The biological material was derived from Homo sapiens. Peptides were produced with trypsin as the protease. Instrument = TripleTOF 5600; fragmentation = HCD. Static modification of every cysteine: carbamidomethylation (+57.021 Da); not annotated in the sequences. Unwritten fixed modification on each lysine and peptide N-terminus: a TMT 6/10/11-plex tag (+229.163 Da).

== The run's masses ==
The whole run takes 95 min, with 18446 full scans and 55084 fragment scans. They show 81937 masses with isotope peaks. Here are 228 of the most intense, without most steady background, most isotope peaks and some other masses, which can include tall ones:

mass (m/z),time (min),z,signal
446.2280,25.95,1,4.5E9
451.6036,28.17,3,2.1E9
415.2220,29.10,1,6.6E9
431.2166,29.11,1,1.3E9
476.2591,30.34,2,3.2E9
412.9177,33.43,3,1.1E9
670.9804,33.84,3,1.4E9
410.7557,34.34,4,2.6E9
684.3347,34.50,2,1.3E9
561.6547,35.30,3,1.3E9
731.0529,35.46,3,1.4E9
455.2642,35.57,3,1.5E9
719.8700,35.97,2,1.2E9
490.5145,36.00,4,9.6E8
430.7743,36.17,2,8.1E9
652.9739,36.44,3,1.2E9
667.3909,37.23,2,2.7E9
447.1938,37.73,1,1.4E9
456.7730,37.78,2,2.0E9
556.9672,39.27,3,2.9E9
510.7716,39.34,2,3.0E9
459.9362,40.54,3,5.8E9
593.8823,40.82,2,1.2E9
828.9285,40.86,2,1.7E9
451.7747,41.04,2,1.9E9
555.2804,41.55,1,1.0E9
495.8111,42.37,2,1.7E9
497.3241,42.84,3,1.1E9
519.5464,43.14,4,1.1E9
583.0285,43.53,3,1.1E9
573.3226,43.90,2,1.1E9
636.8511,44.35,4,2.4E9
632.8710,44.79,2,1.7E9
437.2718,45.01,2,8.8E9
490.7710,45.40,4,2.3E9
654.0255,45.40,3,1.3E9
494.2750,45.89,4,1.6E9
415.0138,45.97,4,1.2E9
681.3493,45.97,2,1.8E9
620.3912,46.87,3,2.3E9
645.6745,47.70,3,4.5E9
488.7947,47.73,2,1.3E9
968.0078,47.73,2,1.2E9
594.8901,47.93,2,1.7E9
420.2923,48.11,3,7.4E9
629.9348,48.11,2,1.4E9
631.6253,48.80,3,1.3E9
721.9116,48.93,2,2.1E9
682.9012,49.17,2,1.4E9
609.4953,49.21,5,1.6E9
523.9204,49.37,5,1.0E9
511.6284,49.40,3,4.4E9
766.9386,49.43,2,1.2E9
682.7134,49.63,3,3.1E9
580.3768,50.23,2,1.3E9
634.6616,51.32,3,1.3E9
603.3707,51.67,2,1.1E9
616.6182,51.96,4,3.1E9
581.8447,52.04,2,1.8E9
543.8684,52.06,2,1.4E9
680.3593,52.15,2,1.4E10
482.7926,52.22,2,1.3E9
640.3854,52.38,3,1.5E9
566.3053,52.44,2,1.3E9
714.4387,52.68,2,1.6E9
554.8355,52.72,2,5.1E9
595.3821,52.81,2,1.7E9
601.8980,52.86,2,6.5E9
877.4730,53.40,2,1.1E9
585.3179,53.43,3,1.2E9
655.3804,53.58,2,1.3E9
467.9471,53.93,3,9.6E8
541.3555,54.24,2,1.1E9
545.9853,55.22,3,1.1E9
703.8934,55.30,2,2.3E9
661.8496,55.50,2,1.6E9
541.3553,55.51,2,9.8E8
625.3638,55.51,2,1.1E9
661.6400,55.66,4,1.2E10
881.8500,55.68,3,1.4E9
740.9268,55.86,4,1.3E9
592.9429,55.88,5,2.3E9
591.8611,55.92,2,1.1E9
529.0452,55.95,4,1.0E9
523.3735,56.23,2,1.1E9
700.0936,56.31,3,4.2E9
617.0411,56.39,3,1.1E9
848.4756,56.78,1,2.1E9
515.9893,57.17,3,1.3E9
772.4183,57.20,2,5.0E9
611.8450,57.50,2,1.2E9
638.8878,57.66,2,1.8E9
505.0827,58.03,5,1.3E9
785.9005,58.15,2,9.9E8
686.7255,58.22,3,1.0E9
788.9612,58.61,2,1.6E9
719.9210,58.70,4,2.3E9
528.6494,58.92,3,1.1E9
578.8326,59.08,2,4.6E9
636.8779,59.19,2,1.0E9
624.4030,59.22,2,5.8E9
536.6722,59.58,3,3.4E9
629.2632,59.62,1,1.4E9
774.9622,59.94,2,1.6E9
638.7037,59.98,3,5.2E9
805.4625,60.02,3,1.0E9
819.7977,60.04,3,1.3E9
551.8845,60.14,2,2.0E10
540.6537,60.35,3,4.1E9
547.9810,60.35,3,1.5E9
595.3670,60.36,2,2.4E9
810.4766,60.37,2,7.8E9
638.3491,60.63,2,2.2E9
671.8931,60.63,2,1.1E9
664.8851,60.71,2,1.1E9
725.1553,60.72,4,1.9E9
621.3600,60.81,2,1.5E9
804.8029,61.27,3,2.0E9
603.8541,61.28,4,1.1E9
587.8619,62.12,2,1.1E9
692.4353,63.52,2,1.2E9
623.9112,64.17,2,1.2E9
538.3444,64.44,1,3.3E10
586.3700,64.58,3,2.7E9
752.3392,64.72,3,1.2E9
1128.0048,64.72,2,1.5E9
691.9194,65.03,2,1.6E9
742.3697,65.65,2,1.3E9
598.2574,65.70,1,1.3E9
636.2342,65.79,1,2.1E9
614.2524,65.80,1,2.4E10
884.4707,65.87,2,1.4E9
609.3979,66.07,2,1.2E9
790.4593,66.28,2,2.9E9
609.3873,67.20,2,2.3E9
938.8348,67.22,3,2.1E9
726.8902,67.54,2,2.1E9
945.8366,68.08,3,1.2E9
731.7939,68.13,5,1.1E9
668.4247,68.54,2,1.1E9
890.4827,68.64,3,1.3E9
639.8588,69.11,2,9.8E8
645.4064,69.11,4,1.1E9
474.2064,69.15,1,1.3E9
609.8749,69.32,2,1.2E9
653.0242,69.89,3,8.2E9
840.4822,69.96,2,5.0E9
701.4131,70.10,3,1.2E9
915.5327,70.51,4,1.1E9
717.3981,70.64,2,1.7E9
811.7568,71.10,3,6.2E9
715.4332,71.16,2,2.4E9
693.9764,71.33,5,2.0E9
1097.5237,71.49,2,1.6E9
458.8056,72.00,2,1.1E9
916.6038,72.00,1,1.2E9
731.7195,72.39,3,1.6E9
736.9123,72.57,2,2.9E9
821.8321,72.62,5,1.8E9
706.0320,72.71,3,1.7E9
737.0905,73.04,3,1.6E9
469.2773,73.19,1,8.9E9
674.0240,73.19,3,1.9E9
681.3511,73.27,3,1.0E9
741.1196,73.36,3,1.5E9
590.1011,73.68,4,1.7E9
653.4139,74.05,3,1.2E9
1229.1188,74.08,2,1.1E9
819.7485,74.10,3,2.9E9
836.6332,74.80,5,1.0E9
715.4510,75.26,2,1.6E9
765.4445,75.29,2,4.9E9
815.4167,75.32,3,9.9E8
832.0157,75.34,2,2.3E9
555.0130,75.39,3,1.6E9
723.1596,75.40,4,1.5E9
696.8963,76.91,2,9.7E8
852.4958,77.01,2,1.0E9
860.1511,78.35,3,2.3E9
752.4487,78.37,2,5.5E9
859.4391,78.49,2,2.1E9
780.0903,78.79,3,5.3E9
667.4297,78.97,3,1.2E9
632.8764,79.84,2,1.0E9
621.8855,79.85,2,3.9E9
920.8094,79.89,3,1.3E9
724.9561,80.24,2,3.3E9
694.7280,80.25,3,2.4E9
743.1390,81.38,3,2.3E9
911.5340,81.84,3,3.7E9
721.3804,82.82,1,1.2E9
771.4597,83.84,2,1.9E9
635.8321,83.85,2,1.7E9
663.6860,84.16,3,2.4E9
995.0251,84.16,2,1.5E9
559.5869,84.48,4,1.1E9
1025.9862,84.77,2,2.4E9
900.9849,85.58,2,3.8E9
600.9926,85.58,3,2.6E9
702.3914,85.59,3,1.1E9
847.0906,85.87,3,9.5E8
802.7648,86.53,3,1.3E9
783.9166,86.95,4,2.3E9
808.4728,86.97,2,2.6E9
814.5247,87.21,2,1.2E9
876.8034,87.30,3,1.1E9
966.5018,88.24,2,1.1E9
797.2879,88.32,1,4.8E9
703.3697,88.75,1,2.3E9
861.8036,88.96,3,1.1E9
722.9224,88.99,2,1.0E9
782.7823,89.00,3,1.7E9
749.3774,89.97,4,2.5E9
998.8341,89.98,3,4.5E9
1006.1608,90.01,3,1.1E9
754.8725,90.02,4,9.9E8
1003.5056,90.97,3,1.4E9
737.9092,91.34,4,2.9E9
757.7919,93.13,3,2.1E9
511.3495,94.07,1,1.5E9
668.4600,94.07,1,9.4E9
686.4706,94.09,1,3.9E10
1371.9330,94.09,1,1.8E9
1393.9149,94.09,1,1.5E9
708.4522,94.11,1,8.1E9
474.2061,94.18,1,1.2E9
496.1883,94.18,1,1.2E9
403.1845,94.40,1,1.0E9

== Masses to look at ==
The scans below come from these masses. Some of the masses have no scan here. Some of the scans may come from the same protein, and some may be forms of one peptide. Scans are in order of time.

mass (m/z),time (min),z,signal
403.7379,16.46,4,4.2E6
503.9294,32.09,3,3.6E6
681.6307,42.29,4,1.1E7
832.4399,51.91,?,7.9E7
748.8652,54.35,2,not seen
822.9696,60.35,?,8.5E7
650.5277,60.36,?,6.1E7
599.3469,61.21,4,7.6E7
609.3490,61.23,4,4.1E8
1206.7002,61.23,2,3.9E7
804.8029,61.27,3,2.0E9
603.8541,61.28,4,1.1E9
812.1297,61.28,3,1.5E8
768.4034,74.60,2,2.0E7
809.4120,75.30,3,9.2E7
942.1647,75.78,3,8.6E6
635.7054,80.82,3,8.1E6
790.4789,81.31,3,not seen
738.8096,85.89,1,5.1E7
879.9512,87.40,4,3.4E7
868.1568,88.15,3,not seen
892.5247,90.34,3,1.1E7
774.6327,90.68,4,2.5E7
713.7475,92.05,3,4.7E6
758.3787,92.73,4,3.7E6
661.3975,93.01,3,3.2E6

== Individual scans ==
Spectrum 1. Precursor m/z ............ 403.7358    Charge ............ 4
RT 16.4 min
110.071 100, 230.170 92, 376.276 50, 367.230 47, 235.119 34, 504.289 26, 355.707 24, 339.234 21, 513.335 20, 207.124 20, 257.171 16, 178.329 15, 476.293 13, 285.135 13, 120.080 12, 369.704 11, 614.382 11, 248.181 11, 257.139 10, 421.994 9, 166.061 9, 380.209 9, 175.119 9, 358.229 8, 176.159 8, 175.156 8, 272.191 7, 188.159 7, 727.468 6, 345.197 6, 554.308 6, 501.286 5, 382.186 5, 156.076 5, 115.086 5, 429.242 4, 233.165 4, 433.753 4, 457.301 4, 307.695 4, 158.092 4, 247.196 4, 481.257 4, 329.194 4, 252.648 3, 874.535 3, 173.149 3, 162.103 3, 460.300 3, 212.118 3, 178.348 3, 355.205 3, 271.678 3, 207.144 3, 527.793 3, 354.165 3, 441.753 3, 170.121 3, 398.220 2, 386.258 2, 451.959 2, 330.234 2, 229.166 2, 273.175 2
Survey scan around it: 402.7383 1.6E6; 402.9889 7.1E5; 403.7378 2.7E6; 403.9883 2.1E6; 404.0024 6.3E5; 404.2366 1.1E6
Identified fragments: imm H at 110.07, imm F at 120.08, int(HP-CO) at 207.12, whole tag at 230.17, int(HP) at 235.12, b2^2 at 252.65, int(HF-CO) at 257.14, y2^2 at 257.17, int(HF) at 285.14, y3^2 at 307.70, a1 at 339.23, b1 at 367.23, b4^2 at 369.70, y1 at 376.28, int(PHF) at 382.19, int(HFL) at 398.22, a2 at 476.29, b2 at 504.29, y2 at 513.34, y3 at 614.38, y4 at 727.47, y5 at 874.54
Leading candidate: HHPHFLTHK
Certainty: high, 99%
Close rivals: -

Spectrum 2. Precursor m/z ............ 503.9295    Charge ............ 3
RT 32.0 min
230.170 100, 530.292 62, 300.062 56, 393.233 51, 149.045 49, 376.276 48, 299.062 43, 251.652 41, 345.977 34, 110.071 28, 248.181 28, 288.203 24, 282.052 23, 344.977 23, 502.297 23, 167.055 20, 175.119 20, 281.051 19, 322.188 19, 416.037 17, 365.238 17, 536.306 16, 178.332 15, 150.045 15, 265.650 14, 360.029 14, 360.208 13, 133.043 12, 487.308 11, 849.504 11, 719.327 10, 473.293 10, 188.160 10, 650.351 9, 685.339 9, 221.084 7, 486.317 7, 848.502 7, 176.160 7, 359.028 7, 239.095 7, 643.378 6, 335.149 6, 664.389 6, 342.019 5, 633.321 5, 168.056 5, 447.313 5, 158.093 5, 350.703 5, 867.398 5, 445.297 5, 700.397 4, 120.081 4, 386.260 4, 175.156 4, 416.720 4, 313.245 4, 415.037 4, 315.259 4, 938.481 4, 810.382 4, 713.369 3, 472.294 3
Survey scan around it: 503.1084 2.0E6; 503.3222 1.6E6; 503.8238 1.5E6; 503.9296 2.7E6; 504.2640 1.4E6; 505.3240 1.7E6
Identified fragments: imm H at 110.07, imm C(cam) at 133.04, whole tag at 230.17, b2^2 at 265.65, b3^2 at 322.19, b4^2 at 350.70, a1 at 365.24, y1 at 376.28, b1 at 393.23, a2 at 502.30, b2 at 530.29, y2 at 536.31, y3-NH3 at 633.32, b3 at 643.38, y3 at 650.35, b4 at 700.40, y4 at 810.38, y5 at 867.40
Leading candidate: YHLGCNCK
Certainty: high, 99%
Close rivals: -

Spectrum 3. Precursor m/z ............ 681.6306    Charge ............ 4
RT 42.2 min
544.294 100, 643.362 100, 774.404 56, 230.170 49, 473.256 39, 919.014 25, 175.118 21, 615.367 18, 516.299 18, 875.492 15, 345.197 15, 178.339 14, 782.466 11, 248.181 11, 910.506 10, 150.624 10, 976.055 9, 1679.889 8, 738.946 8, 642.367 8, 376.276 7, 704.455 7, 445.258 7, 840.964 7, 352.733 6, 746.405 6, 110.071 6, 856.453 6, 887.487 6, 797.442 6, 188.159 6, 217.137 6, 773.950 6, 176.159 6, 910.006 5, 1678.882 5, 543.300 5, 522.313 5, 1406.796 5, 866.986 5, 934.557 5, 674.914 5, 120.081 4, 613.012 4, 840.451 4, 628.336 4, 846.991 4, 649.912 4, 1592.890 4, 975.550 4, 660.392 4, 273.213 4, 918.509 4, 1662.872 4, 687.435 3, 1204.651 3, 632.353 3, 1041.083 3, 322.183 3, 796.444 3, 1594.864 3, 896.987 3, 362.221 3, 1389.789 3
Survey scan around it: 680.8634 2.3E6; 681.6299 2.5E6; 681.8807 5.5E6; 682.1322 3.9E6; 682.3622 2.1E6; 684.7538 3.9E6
Identified fragments: y1 at 175.12, whole tag at 230.17, b1 at 345.20, y4^2 at 352.73, a2 at 445.26, b2 at 473.26, a3 at 516.30, b3 at 544.29, y14^3 at 613.01, a4 at 615.37, b4 at 643.36, y8^2 at 674.91, y4-NH3 at 687.44, y4 at 704.46, y10^2 at 738.95, a5 at 746.41, y11-NH3^2 at 773.95, b5 at 774.40, y11^2 at 782.47, y12^2 at 846.99, y13-NH3^2 at 866.99, y13^2 at 875.49, b6 at 887.49, y14-H2O^2 at 910.01, y14-NH3^2 at 910.51, y14^2 at 919.01, y6 at 934.56, y15^2 at 975.55, y15^2 13C at 976.06, y16^2 at 1041.08
Leading candidate: DQAVMISGESGAGKTEATKR
Certainty: high, 99%
Close rivals: -

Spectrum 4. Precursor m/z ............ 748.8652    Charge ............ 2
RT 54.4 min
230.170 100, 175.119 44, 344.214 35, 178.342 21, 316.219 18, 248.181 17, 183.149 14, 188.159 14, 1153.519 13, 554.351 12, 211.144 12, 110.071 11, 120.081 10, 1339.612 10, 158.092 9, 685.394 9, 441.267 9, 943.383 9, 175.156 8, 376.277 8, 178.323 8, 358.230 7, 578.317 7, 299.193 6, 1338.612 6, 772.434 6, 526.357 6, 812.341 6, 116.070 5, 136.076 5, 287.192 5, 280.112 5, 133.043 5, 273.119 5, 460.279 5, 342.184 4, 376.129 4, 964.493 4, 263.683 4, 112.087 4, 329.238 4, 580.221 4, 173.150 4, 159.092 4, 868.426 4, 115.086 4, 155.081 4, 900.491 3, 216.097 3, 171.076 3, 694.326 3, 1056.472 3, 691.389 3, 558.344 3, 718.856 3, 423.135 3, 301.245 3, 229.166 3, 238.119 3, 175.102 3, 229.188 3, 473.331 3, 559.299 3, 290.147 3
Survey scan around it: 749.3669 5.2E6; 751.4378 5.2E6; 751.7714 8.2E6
Identified fragments: imm R-NH3 at 112.09, imm F at 120.08, imm C(cam) at 133.04, y1-NH3 at 158.09, y1 at 175.12, whole tag at 230.17, y2-NH3 at 273.12, y2 at 290.15, a1 at 316.22, int(PIM) at 342.18, b1 at 344.21, int(SQC) at 376.13, int(CFD) at 423.14, b2 at 441.27, a3 at 526.36, b3 at 554.35, y4-NH3 at 580.22, b4 at 685.39, b5 at 772.43, y6 at 812.34, b6 at 900.49, y7 at 943.38, y8 at 1056.47, y9 at 1153.52
Leading candidate: NPIMSQCFDR
Certainty: high, 99%
Close rivals: -

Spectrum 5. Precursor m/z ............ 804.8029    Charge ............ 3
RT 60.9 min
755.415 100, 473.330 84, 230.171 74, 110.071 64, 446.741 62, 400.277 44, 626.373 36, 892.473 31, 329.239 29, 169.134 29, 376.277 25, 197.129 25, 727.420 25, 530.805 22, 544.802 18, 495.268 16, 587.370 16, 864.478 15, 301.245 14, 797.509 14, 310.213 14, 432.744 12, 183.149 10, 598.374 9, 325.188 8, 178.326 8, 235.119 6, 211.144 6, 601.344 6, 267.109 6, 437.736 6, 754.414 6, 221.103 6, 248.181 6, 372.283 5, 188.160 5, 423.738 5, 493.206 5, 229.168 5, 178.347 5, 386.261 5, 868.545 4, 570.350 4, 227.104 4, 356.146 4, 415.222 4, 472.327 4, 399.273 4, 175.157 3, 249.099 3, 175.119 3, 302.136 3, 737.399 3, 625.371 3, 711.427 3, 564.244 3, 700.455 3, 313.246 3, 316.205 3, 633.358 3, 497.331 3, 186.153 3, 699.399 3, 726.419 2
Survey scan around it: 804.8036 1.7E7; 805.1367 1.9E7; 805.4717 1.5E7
Identified fragments: imm H at 110.07, int(PV-CO) at 169.13, int(PL-CO) at 183.15, int(PV) at 197.13, int(PL) at 211.14, int(PE) at 227.10, whole tag at 230.17, int(HP) at 235.12, int(EH-H2O) at 249.10, int(EH) at 267.11, a1 at 301.25, int(TEA) at 302.14, int(PVL) at 310.21, int(PLN) at 325.19, b1 at 329.24, int(PEE) at 356.15, a2 at 372.28, y1 at 376.28, b2 at 400.28, int(LTEA) at 415.22, b6-H2O^2 at 437.74, b6^2 at 446.74, y2 at 473.33, int(PEEH) at 493.21, b7^2 at 495.27, b3 at 497.33, b8^2 at 544.80, y3-NH3 at 570.35, y3 at 587.37, a4 at 598.37, b9^2 at 601.34, b4 at 626.37, b11-H2O^2 at 699.40, y4 at 700.46, a5 at 727.42, b5-H2O at 737.40, b5 at 755.42, y5 at 797.51, a6 at 864.48, y6 at 868.55, b6 at 892.47
Leading candidate: VAPEEHPVLLTEAPLNPK
Certainty: high, 99%
Close rivals: -

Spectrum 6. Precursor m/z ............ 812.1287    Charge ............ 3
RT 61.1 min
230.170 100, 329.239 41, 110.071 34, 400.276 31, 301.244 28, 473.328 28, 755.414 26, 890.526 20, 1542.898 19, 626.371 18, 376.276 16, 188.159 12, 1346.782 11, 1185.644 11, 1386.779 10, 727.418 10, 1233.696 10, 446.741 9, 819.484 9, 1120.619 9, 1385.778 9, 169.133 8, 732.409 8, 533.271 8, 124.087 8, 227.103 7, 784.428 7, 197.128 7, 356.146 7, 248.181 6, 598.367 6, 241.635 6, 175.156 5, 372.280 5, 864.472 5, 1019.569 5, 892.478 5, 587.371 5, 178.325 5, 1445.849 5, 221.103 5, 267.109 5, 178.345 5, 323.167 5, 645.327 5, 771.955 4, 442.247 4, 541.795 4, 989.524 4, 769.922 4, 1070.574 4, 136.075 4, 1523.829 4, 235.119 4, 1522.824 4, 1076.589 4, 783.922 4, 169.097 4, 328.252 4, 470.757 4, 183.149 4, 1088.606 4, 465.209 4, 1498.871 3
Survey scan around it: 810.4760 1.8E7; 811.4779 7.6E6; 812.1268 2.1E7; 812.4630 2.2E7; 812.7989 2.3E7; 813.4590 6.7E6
Against scan 5, this peptide measures about 21.98 Da heavier. Recurring here: scan 5's b2, b4, b5, b6, b6^2, y1, y2 and y3.
Identified fragments: imm H at 110.07, int(AP) at 169.10, int(PV-CO) at 169.13, int(PV) at 197.13, int(PE) at 227.10, whole tag at 230.17, int(HP) at 235.12, int(EH) at 267.11, a1 at 301.24, b1 at 329.24, int(PEE) at 356.15, a2 at 372.28, y1 at 376.28, b2 at 400.28, b6^2 at 446.74, y2 at 473.33, y3 at 587.37, b4 at 626.37, a5 at 727.42, b5 at 755.41, y12^2 at 771.96, b12^2 at 783.92, b12^2 13C at 784.43, a6 at 864.47, b6 at 892.48, b7 at 989.52, y7 at 1019.57, b8-H2O at 1070.57, y8 at 1120.62, y9 at 1233.70, y10 at 1346.78, y11 at 1445.85, y12 at 1542.90
Leading candidate: VAPEEHPVLLTEAPLNPK plus a sodium ion in place of a proton (+21.982 Da), site not determined
Certainty: fairly high, 90%
Close rivals: -

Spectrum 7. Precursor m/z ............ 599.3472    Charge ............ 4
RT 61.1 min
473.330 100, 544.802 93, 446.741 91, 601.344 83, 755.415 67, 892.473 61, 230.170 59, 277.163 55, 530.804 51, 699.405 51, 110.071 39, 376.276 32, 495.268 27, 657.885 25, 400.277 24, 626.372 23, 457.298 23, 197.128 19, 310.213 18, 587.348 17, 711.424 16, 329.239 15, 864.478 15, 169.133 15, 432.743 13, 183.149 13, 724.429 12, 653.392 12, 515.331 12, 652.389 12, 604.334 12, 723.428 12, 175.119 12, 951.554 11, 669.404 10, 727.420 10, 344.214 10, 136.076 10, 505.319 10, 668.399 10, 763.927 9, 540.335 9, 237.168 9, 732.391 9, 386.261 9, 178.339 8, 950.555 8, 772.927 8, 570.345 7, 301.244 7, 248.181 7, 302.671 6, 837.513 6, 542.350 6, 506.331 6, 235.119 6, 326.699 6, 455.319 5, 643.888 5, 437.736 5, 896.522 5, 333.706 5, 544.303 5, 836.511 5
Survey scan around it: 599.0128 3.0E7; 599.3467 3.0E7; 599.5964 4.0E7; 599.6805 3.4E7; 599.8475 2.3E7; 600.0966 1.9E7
Relative to scan 5, this peptide measures about 18.03 Da lighter. The peaks in common include scan 5's b5, b6, b6^2, b7^2, b8^2, b9^2, y1 and y2.
Identified fragments: imm H at 110.07, int(PV-CO) at 169.13, int(PV) at 197.13, whole tag at 230.17, int(HP) at 235.12, y2^2 at 237.17, a1 at 301.24, int(PVL) at 310.21, b1 at 329.24, y1 at 376.28, b2 at 400.28, b6-H2O^2 at 437.74, b6^2 at 446.74, y2-H2O at 455.32, y2 at 473.33, b7^2 at 495.27, int(PVLLT[Dehydrated]) at 506.33, b8^2 at 544.80, y3-NH3 at 570.35, b9^2 at 601.34, b4 at 626.37, b10^2 at 657.89, b11^2 at 699.41, a5 at 727.42, b5 at 755.42, b12^2 at 763.93, a6 at 864.48, b6 at 892.47
Leading candidate: VAPEEHPVLLT[Dehydrated]EAPLNPK
Certainty: fairly high, 85%
Close rivals: VAPEEHPVLLTE[Dehydrated]APLNPK - very low, 5%

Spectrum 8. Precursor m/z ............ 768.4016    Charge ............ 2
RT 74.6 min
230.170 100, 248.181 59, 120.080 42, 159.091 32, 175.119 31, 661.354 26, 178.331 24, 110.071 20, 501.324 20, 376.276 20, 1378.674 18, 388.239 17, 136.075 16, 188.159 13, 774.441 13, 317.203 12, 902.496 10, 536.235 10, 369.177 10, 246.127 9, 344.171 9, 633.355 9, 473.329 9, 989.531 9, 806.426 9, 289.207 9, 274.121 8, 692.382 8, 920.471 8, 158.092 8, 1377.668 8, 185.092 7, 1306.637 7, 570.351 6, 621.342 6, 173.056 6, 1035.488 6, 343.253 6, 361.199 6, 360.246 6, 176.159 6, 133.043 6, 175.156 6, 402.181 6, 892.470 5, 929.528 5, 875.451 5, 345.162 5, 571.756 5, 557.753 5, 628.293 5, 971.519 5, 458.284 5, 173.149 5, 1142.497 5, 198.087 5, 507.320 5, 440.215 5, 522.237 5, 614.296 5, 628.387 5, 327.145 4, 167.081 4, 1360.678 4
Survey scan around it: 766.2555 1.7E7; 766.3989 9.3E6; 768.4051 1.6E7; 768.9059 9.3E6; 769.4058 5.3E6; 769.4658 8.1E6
Identified fragments: imm C(cam) at 133.04, y1-NH3 at 158.09, imm W at 159.09, y1 at 175.12, whole tag at 230.17, a1 at 289.21, b1 at 317.20, y2-NH3 at 344.17, int(AIC) at 345.16, a2 at 360.25, y2 at 361.20, b2 at 388.24, int(CIQ) at 402.18, a3 at 473.33, b3 at 501.32, a4 at 633.36, b4 at 661.35, b5 at 774.44, y6 at 875.45, b6 at 902.50, b7-H2O at 971.52, b7 at 989.53, y7 at 1035.49
Leading candidate: SAICIQSWWR
Certainty: high, 99%
Close rivals: -

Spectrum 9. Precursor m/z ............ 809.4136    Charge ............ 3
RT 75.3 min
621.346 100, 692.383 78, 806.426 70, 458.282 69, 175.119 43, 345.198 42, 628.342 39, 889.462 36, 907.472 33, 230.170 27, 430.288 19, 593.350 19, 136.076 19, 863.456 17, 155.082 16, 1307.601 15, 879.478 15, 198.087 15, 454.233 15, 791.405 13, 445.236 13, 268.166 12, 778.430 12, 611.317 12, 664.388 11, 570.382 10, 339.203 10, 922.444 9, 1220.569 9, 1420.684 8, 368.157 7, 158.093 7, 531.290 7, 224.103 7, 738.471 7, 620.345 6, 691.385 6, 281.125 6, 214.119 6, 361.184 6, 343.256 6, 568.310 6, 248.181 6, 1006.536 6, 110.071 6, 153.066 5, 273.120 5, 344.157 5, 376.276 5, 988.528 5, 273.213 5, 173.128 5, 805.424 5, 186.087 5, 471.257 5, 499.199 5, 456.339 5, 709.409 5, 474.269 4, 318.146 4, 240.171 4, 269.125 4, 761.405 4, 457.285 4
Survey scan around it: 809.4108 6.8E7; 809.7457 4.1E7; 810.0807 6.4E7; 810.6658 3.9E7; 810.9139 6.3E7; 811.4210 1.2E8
Identified fragments: imm Y at 136.08, int(PG) at 155.08, y1-NH3 at 158.09, y1 at 175.12, int(AN) at 186.09, whole tag at 230.17, int(PGI) at 268.17, y2-NH3 at 273.12, int(YPG) at 318.15, int(PGIA) at 339.20, y3-NH3 at 344.16, b1 at 345.20, y3 at 361.18, a2 at 430.29, int(PGIAD) at 454.23, b2 at 458.28, y4 at 474.27, y5 at 531.29, a3 at 593.35, y6-NH3 at 611.32, b3 at 621.35, y6 at 628.34, a4 at 664.39, b4 at 692.38, a5 at 778.43, y7 at 791.41, b5 at 806.43, a6 at 879.48, b6-H2O at 889.46, b6 at 907.47, y8 at 922.44, b7-H2O at 988.53, b7 at 1006.54, y12 at 1220.57, y13 at 1307.60, y14 at 1420.68
Leading candidate: DLYANTVLSGGTT[Dehydrated]MYPGIADR
Certainty: low, 40%
Close rivals: DLYANTVLSGGT[Dehydrated]TMYPGIADR - low, 40%; DLYANTVLS[Dehydrated]GGTTMYPGIADR - very low, 5%

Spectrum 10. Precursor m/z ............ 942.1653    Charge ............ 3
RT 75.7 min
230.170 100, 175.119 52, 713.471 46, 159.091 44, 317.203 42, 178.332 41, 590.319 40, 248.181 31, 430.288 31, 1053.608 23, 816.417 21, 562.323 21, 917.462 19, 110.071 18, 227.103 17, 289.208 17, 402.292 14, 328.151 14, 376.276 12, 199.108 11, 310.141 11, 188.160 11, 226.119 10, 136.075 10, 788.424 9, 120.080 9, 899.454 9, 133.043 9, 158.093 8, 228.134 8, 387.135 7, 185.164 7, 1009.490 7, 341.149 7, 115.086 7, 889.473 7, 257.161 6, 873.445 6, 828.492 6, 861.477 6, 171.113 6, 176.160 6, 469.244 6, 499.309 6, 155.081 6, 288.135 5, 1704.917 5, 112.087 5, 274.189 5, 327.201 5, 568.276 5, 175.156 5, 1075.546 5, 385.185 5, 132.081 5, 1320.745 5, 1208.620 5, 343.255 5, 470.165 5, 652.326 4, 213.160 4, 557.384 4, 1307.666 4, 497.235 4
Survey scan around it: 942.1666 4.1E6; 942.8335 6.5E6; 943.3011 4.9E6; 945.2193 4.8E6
Identified fragments: imm R-NH3 at 112.09, imm C(cam) at 133.04, y1-NH3 at 158.09, imm W at 159.09, int(VA) at 171.11, y1 at 175.12, int(VL-CO) at 185.16, int(PT) at 199.11, int(VL) at 213.16, int(PQ) at 226.12, int(PE) at 227.10, int(GVA) at 228.13, whole tag at 230.17, y2-NH3 at 257.16, y2 at 274.19, int(TW) at 288.14, a1 at 289.21, int(PET-H2O) at 310.14, b1 at 317.20, int(GVAV) at 327.20, int(PET) at 328.15, int(PQD) at 341.15, int(TWP) at 385.19, int(CPE) at 387.14, a2 at 402.29, b2 at 430.29, int(PQDGV) at 497.24, y5 at 557.38, a3 at 562.32, int(PQDGVA) at 568.28, b3 at 590.32, y7 at 713.47, a5 at 788.42, b5 at 816.42, y8 at 828.49, y16^2 at 861.48, a6 at 889.47, b6-H2O at 899.45, b6 at 917.46, y10 at 1053.61, y13-NH3 at 1320.75, y16-NH3 at 1704.92
Leading candidate: SLCPETWPTWAGRPQDGVAVLVR
Certainty: high, 99%
Close rivals: -

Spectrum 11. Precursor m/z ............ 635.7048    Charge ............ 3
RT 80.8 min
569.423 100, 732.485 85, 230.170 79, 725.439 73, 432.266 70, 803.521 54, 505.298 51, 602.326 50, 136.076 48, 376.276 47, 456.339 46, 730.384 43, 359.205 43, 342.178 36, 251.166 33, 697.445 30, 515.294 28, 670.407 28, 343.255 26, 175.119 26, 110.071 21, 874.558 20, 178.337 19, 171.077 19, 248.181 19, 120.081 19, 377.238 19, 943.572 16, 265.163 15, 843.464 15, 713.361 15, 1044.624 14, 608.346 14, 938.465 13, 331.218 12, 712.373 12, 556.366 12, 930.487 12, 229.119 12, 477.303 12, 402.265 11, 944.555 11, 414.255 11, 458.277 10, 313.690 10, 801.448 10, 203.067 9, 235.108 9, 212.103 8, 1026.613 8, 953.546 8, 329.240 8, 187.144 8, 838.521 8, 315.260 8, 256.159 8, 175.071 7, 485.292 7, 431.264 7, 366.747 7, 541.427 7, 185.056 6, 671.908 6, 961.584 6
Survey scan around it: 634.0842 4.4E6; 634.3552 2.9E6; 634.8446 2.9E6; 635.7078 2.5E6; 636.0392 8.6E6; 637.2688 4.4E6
Identified fragments: imm Y at 136.08, y1 at 175.12, whole tag at 230.17, int(YA) at 235.11, a1 at 315.26, y3-NH3 at 342.18, b1 at 343.26, y3 at 359.21, b2 at 456.34, y4 at 458.28, y5 at 515.29, a3 at 541.43, b3 at 569.42, y6 at 602.33, y7-H2O at 712.37, y7-NH3 at 713.36, y7 at 730.38, b4 at 732.49, b5 at 803.52, y8 at 843.46, b6 at 874.56, b7-H2O at 943.57, b7 at 961.58, b8-H2O at 1044.62
Leading candidate: LLIYAASTLQSGVPSR
Certainty: high, 99%
Close rivals: -

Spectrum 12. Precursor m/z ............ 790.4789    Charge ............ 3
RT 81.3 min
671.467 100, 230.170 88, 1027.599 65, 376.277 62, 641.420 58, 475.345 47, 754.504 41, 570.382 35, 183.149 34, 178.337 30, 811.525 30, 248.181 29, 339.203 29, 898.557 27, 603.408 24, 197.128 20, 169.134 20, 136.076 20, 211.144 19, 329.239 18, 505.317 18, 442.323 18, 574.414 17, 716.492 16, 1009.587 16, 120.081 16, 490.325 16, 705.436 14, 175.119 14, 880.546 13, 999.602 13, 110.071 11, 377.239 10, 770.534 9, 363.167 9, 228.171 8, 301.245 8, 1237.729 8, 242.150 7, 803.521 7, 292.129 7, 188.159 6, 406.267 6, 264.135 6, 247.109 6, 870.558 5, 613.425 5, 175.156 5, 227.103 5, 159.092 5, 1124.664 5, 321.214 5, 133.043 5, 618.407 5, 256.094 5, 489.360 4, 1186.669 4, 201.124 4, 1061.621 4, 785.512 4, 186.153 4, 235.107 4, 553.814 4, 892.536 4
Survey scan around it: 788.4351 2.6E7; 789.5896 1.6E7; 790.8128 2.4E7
Identified fragments: imm Y at 136.08, int(VP-CO) at 169.13, int(PI-CO) at 183.15, int(VP) at 197.13, int(PI) at 211.14, int(EP) at 227.10, whole tag at 230.17, int(YA) at 235.11, int(LQ) at 242.15, int(QY-CO) at 264.14, int(QY) at 292.13, a1 at 301.25, b1 at 329.24, int(PIQ) at 339.20, int(QYA) at 363.17, y1 at 376.28, b2 at 442.32, y2 at 475.35, b3 at 570.38, y3 at 574.41, a4 at 613.43, b4 at 641.42, y4 at 671.47, b5 at 754.50, y5 at 770.53, b6 at 811.53, a7 at 870.56, b7-H2O at 880.55, b7 at 898.56, a8 at 999.60, b8-H2O at 1009.59, b8 at 1027.60, b10 at 1237.73
Leading candidate: VLQALGSEPIQYAVPVVK
Certainty: high, 99%
Close rivals: -
Apparently also in the isolation window: FIILSQEGSLCSVSIEK, charge 3, m/z 790.11; its peaks: b2 at 490.33, y2 at 505.32, b3 at 603.41, y3 at 618.41, y4 at 705.44, b4 at 716.49, b5 at 803.52

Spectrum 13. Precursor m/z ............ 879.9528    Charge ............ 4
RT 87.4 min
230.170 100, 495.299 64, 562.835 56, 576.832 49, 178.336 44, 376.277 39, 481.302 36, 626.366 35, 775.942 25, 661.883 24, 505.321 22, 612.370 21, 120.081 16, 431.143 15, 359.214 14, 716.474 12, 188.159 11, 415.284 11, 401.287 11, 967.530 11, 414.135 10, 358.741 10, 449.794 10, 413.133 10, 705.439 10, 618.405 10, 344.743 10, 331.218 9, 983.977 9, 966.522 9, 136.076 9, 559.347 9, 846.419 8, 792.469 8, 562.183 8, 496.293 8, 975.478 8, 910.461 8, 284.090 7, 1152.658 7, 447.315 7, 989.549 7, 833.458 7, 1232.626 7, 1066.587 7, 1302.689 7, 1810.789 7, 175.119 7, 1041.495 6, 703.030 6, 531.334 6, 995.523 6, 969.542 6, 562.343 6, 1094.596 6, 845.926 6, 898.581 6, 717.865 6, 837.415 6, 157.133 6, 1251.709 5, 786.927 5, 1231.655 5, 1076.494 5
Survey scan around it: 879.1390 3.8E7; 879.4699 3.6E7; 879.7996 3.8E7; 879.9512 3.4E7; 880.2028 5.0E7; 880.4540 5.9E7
Identified fragments: none made
Leading candidate: not identified

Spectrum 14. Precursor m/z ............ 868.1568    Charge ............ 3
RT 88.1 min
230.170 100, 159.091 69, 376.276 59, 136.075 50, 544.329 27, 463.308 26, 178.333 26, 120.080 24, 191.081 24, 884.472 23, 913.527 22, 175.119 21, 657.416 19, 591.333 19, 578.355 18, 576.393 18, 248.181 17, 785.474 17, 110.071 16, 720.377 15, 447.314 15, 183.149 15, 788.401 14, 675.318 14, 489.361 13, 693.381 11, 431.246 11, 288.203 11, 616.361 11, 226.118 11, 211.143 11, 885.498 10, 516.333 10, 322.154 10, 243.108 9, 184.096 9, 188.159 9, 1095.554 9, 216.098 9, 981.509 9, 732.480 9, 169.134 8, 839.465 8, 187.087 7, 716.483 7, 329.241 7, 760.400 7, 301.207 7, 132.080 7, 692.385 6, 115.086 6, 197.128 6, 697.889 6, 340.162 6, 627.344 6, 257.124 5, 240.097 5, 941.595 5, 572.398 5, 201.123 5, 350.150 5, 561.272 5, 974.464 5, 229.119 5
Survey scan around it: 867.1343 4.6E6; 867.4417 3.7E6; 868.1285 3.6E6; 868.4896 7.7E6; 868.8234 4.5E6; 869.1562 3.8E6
Identified fragments: imm W at 159.09, whole tag at 230.17, y1 at 376.28, b2 at 431.25, y2 at 463.31, a3 at 516.33, b3 at 544.33, y3 at 576.39, b4 at 657.42, y5 at 732.48, b5 at 785.47, b6 at 913.53
Leading candidate: SNLIQQWLSQQSDLGVISK
Certainty: high, 99%
Close rivals: -

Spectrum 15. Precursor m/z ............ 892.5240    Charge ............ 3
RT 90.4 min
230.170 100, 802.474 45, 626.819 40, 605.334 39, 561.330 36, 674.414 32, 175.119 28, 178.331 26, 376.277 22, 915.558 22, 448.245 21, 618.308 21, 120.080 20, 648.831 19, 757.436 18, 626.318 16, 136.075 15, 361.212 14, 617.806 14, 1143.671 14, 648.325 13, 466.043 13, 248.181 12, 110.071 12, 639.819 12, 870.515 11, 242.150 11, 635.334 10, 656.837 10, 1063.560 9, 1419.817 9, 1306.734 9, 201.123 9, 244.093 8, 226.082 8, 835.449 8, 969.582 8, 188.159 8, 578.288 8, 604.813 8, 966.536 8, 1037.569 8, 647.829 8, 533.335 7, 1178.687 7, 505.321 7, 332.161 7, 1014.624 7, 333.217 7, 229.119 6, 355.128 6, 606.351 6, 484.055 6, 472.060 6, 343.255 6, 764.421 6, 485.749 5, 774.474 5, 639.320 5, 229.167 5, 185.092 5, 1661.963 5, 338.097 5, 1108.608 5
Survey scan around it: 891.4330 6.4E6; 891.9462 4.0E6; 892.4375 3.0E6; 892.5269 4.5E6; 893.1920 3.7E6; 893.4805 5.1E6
Identified fragments: imm Y at 136.08, y1 at 175.12, whole tag at 230.17, int(PAY) at 332.16, a1 at 333.22, b1 at 361.21, b2 at 448.25, a3 at 533.34, b3 at 561.33, b4 at 674.41, a5 at 774.47, b5 at 802.47, b6 at 915.56, b7 at 1014.62, b8 at 1143.67, y8 at 1178.69, y9 at 1306.73, y10 at 1419.82, y12 at 1661.96
Leading candidate: MSLLQLVEILQSKEPAYVR
Certainty: high, 99%
Close rivals: -

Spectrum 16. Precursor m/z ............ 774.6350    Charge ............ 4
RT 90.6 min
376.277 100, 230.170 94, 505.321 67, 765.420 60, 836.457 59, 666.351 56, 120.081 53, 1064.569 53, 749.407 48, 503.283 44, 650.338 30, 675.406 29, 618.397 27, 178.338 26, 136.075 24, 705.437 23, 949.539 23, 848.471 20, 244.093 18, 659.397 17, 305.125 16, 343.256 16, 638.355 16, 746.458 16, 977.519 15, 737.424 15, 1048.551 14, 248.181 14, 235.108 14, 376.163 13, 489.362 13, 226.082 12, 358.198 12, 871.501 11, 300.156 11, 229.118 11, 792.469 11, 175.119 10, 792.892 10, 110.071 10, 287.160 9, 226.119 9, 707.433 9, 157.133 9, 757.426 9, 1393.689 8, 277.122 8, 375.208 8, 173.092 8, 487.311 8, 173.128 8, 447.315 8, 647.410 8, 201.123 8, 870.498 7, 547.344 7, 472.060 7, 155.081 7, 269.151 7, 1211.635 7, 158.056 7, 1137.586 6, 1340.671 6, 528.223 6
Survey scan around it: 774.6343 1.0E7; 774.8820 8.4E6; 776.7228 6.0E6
Identified fragments: imm F at 120.08, imm Y at 136.08, whole tag at 230.17, int(ALD) at 300.16, b1 at 343.26, b2 at 503.28, a3 at 638.36, b3 at 666.35, y4 at 705.44, a4 at 737.42, b4 at 765.42, y5 at 792.47, b5 at 836.46, b6 at 949.54, b7 at 1064.57, b8 at 1211.64, b9 at 1340.67
Leading candidate: LCYVALDFEQEMATAASSSSLEKS
Certainty: fairly high, 90%
Close rivals: -

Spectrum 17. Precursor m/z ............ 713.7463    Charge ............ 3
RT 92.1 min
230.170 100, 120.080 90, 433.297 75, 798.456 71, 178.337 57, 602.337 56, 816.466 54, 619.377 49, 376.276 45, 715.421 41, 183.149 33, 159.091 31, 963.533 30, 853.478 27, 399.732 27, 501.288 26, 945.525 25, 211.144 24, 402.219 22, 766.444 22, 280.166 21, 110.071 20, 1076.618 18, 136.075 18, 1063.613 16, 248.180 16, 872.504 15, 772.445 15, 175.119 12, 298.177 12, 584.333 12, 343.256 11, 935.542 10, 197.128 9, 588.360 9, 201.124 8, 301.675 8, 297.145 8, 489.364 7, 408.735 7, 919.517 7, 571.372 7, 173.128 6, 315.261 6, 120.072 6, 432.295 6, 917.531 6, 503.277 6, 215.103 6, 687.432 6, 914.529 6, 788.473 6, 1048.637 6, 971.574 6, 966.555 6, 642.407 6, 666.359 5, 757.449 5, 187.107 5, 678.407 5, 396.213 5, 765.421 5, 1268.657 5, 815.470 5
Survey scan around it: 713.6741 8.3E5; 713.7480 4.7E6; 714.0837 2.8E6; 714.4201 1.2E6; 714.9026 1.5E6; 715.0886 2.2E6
Identified fragments: imm F at 120.08, imm W at 159.09, int(VT-CO) at 173.13, int(LP-CO) at 183.15, int(DV-CO) at 187.11, int(VT) at 201.12, int(LP) at 211.14, int(DV) at 215.10, whole tag at 230.17, int(PLS-H2O) at 280.17, int(PLS) at 298.18, y3-NH3^2 at 301.68, y1 at 376.28, b2 at 402.22, y2 at 433.30, b3 at 501.29, b4 at 602.34, y3 at 619.38, b5 at 715.42, y4 at 766.44, a6 at 788.47, b6-H2O at 798.46, b6 at 816.47, y5 at 853.48, a7 at 935.54, b7-H2O at 945.53, b7 at 963.53, y6 at 966.56, y7 at 1063.61, b8 at 1076.62
Leading candidate: GDVTLTFLPLSFWGK
Certainty: high, 99%
Close rivals: -

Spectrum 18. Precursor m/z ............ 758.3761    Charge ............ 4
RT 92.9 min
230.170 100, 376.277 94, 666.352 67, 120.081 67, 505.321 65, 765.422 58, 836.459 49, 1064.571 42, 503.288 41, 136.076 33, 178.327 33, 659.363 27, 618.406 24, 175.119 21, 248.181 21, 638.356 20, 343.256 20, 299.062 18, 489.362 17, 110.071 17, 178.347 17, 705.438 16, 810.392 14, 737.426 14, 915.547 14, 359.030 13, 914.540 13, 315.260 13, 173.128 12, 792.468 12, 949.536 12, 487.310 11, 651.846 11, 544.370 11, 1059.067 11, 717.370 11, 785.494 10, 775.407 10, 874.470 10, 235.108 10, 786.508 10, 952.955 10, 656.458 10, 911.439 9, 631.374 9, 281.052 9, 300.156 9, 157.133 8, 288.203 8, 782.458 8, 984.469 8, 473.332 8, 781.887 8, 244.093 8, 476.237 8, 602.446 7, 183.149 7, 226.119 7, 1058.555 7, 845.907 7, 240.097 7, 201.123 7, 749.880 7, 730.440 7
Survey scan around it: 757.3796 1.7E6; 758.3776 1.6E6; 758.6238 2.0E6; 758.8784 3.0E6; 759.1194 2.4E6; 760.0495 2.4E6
Identified fragments: none made
Leading candidate: none found

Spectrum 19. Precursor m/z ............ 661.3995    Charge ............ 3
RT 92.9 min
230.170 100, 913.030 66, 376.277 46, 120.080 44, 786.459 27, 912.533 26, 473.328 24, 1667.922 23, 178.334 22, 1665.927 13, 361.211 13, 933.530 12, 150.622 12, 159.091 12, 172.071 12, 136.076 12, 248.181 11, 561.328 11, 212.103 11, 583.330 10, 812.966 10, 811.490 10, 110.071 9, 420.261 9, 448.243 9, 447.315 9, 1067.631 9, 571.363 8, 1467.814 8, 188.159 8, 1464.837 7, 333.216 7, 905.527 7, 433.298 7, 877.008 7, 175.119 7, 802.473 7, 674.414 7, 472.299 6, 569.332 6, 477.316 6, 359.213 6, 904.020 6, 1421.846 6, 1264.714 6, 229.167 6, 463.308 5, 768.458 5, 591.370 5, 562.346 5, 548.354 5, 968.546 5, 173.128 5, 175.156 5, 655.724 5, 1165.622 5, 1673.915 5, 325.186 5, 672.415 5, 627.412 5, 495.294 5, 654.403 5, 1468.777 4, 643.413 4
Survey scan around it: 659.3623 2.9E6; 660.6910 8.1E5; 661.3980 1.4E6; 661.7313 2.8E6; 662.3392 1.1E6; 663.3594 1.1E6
Against scan 15, the neutral mass is about 693.37 Da lighter. The peaks in common include scan 15's b1, b2, b3, b4 and b5.
Identified fragments: whole tag at 230.17, a1 at 333.22, b1 at 361.21, y1 at 376.28, b2 at 448.24, y2 at 463.31, b3 at 561.33, y3 at 591.37, precursor-NH3^3 at 655.72, b4 at 674.41, b5 at 802.47, y12^2 at 811.49, y7 at 1067.63, y10 at 1421.85
Leading candidate: MSLLQLVEILQSK plus a sodium ion in place of a proton (+21.982 Da), site not determined
Certainty: fairly high, 90%
Close rivals: -

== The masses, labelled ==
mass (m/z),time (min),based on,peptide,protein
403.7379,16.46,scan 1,HHPHFLTHK,MYO1C
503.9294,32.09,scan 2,YHLGCNCK,TIMP3
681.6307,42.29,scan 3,DQAVMISGESGAGKTEATKR,MYO1C
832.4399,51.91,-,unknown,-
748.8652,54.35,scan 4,NPIMSQCFDR,MYO1C
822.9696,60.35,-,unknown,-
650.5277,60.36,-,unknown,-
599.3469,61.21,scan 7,VAPEEHPVLLT[Dehydrated]EAPLNPK (site uncertain),ACTG1 (or a close relative)
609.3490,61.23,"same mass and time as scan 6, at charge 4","VAPEEHPVLLTEAPLNPK plus a sodium ion in place of a proton (+21.982 Da), site not determined",ACTG1 (or a close relative)
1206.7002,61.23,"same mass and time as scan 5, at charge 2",VAPEEHPVLLTEAPLNPK,ACTG1 (or a close relative)
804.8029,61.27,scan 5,VAPEEHPVLLTEAPLNPK,ACTG1 (or a close relative)
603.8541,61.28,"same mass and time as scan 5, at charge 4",VAPEEHPVLLTEAPLNPK,ACTG1 (or a close relative)
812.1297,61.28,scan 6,VAPEEHPVLLTEAPLNPK with a sodium ion in place of a proton (+21.982 Da) (unlocalised),ACTG1 (or a close relative)
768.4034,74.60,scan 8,SAICIQSWWR,MYO1C
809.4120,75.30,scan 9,DLYANTVLSGGTT[Dehydrated]MYPGIADR (site uncertain),ACTG1 (or a close relative)
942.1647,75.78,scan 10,SLCPETWPTWAGRPQDGVAVLVR,MYO1C
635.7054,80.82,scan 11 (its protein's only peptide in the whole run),LLIYAASTLQSGVPSR,IGKV1D-8 (or a close relative) (rests on one peptide)
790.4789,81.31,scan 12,VLQALGSEPIQYAVPVVK,MYO1C
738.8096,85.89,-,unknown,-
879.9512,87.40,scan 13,unknown,-
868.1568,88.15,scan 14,SNLIQQWLSQQSDLGVISK,CD109
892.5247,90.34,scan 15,MSLLQLVEILQSKEPAYVR,MYO1C
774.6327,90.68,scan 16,LCYVALDFEQEMATAASSSSLEKS,ACTG1 (or a close relative)
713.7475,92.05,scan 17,GDVTLTFLPLSFWGK,CD109
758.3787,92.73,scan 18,unknown,-
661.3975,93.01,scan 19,"MSLLQLVEILQSK plus a sodium ion in place of a proton (+21.982 Da), site not determined",MYO1C

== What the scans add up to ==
- Scans 1, 3, 4, 8, 10, 12, 15 and 19: 8 peptides of Unconventional myosin-Ic (MYO1C, O00159). These scans cover residues 133-152, 519-527, 579-588, 606-624, 677-699, 760-769 and 910-927 of its 1063 residues.
- Scans 5, 6, 7, 9 and 16: 3 peptides of Actin, cytoplasmic 2 (ACTG1, P63261). These scans cover residues 96-113, 216-239 and 292-312 of its 375 residues. Each could also come from a close relative.
- Scans 14 and 17: 2 peptides of CD109 antigen (CD109, Q6YHK3). These scans cover residues 173-191 and 262-276 of its 1445 residues.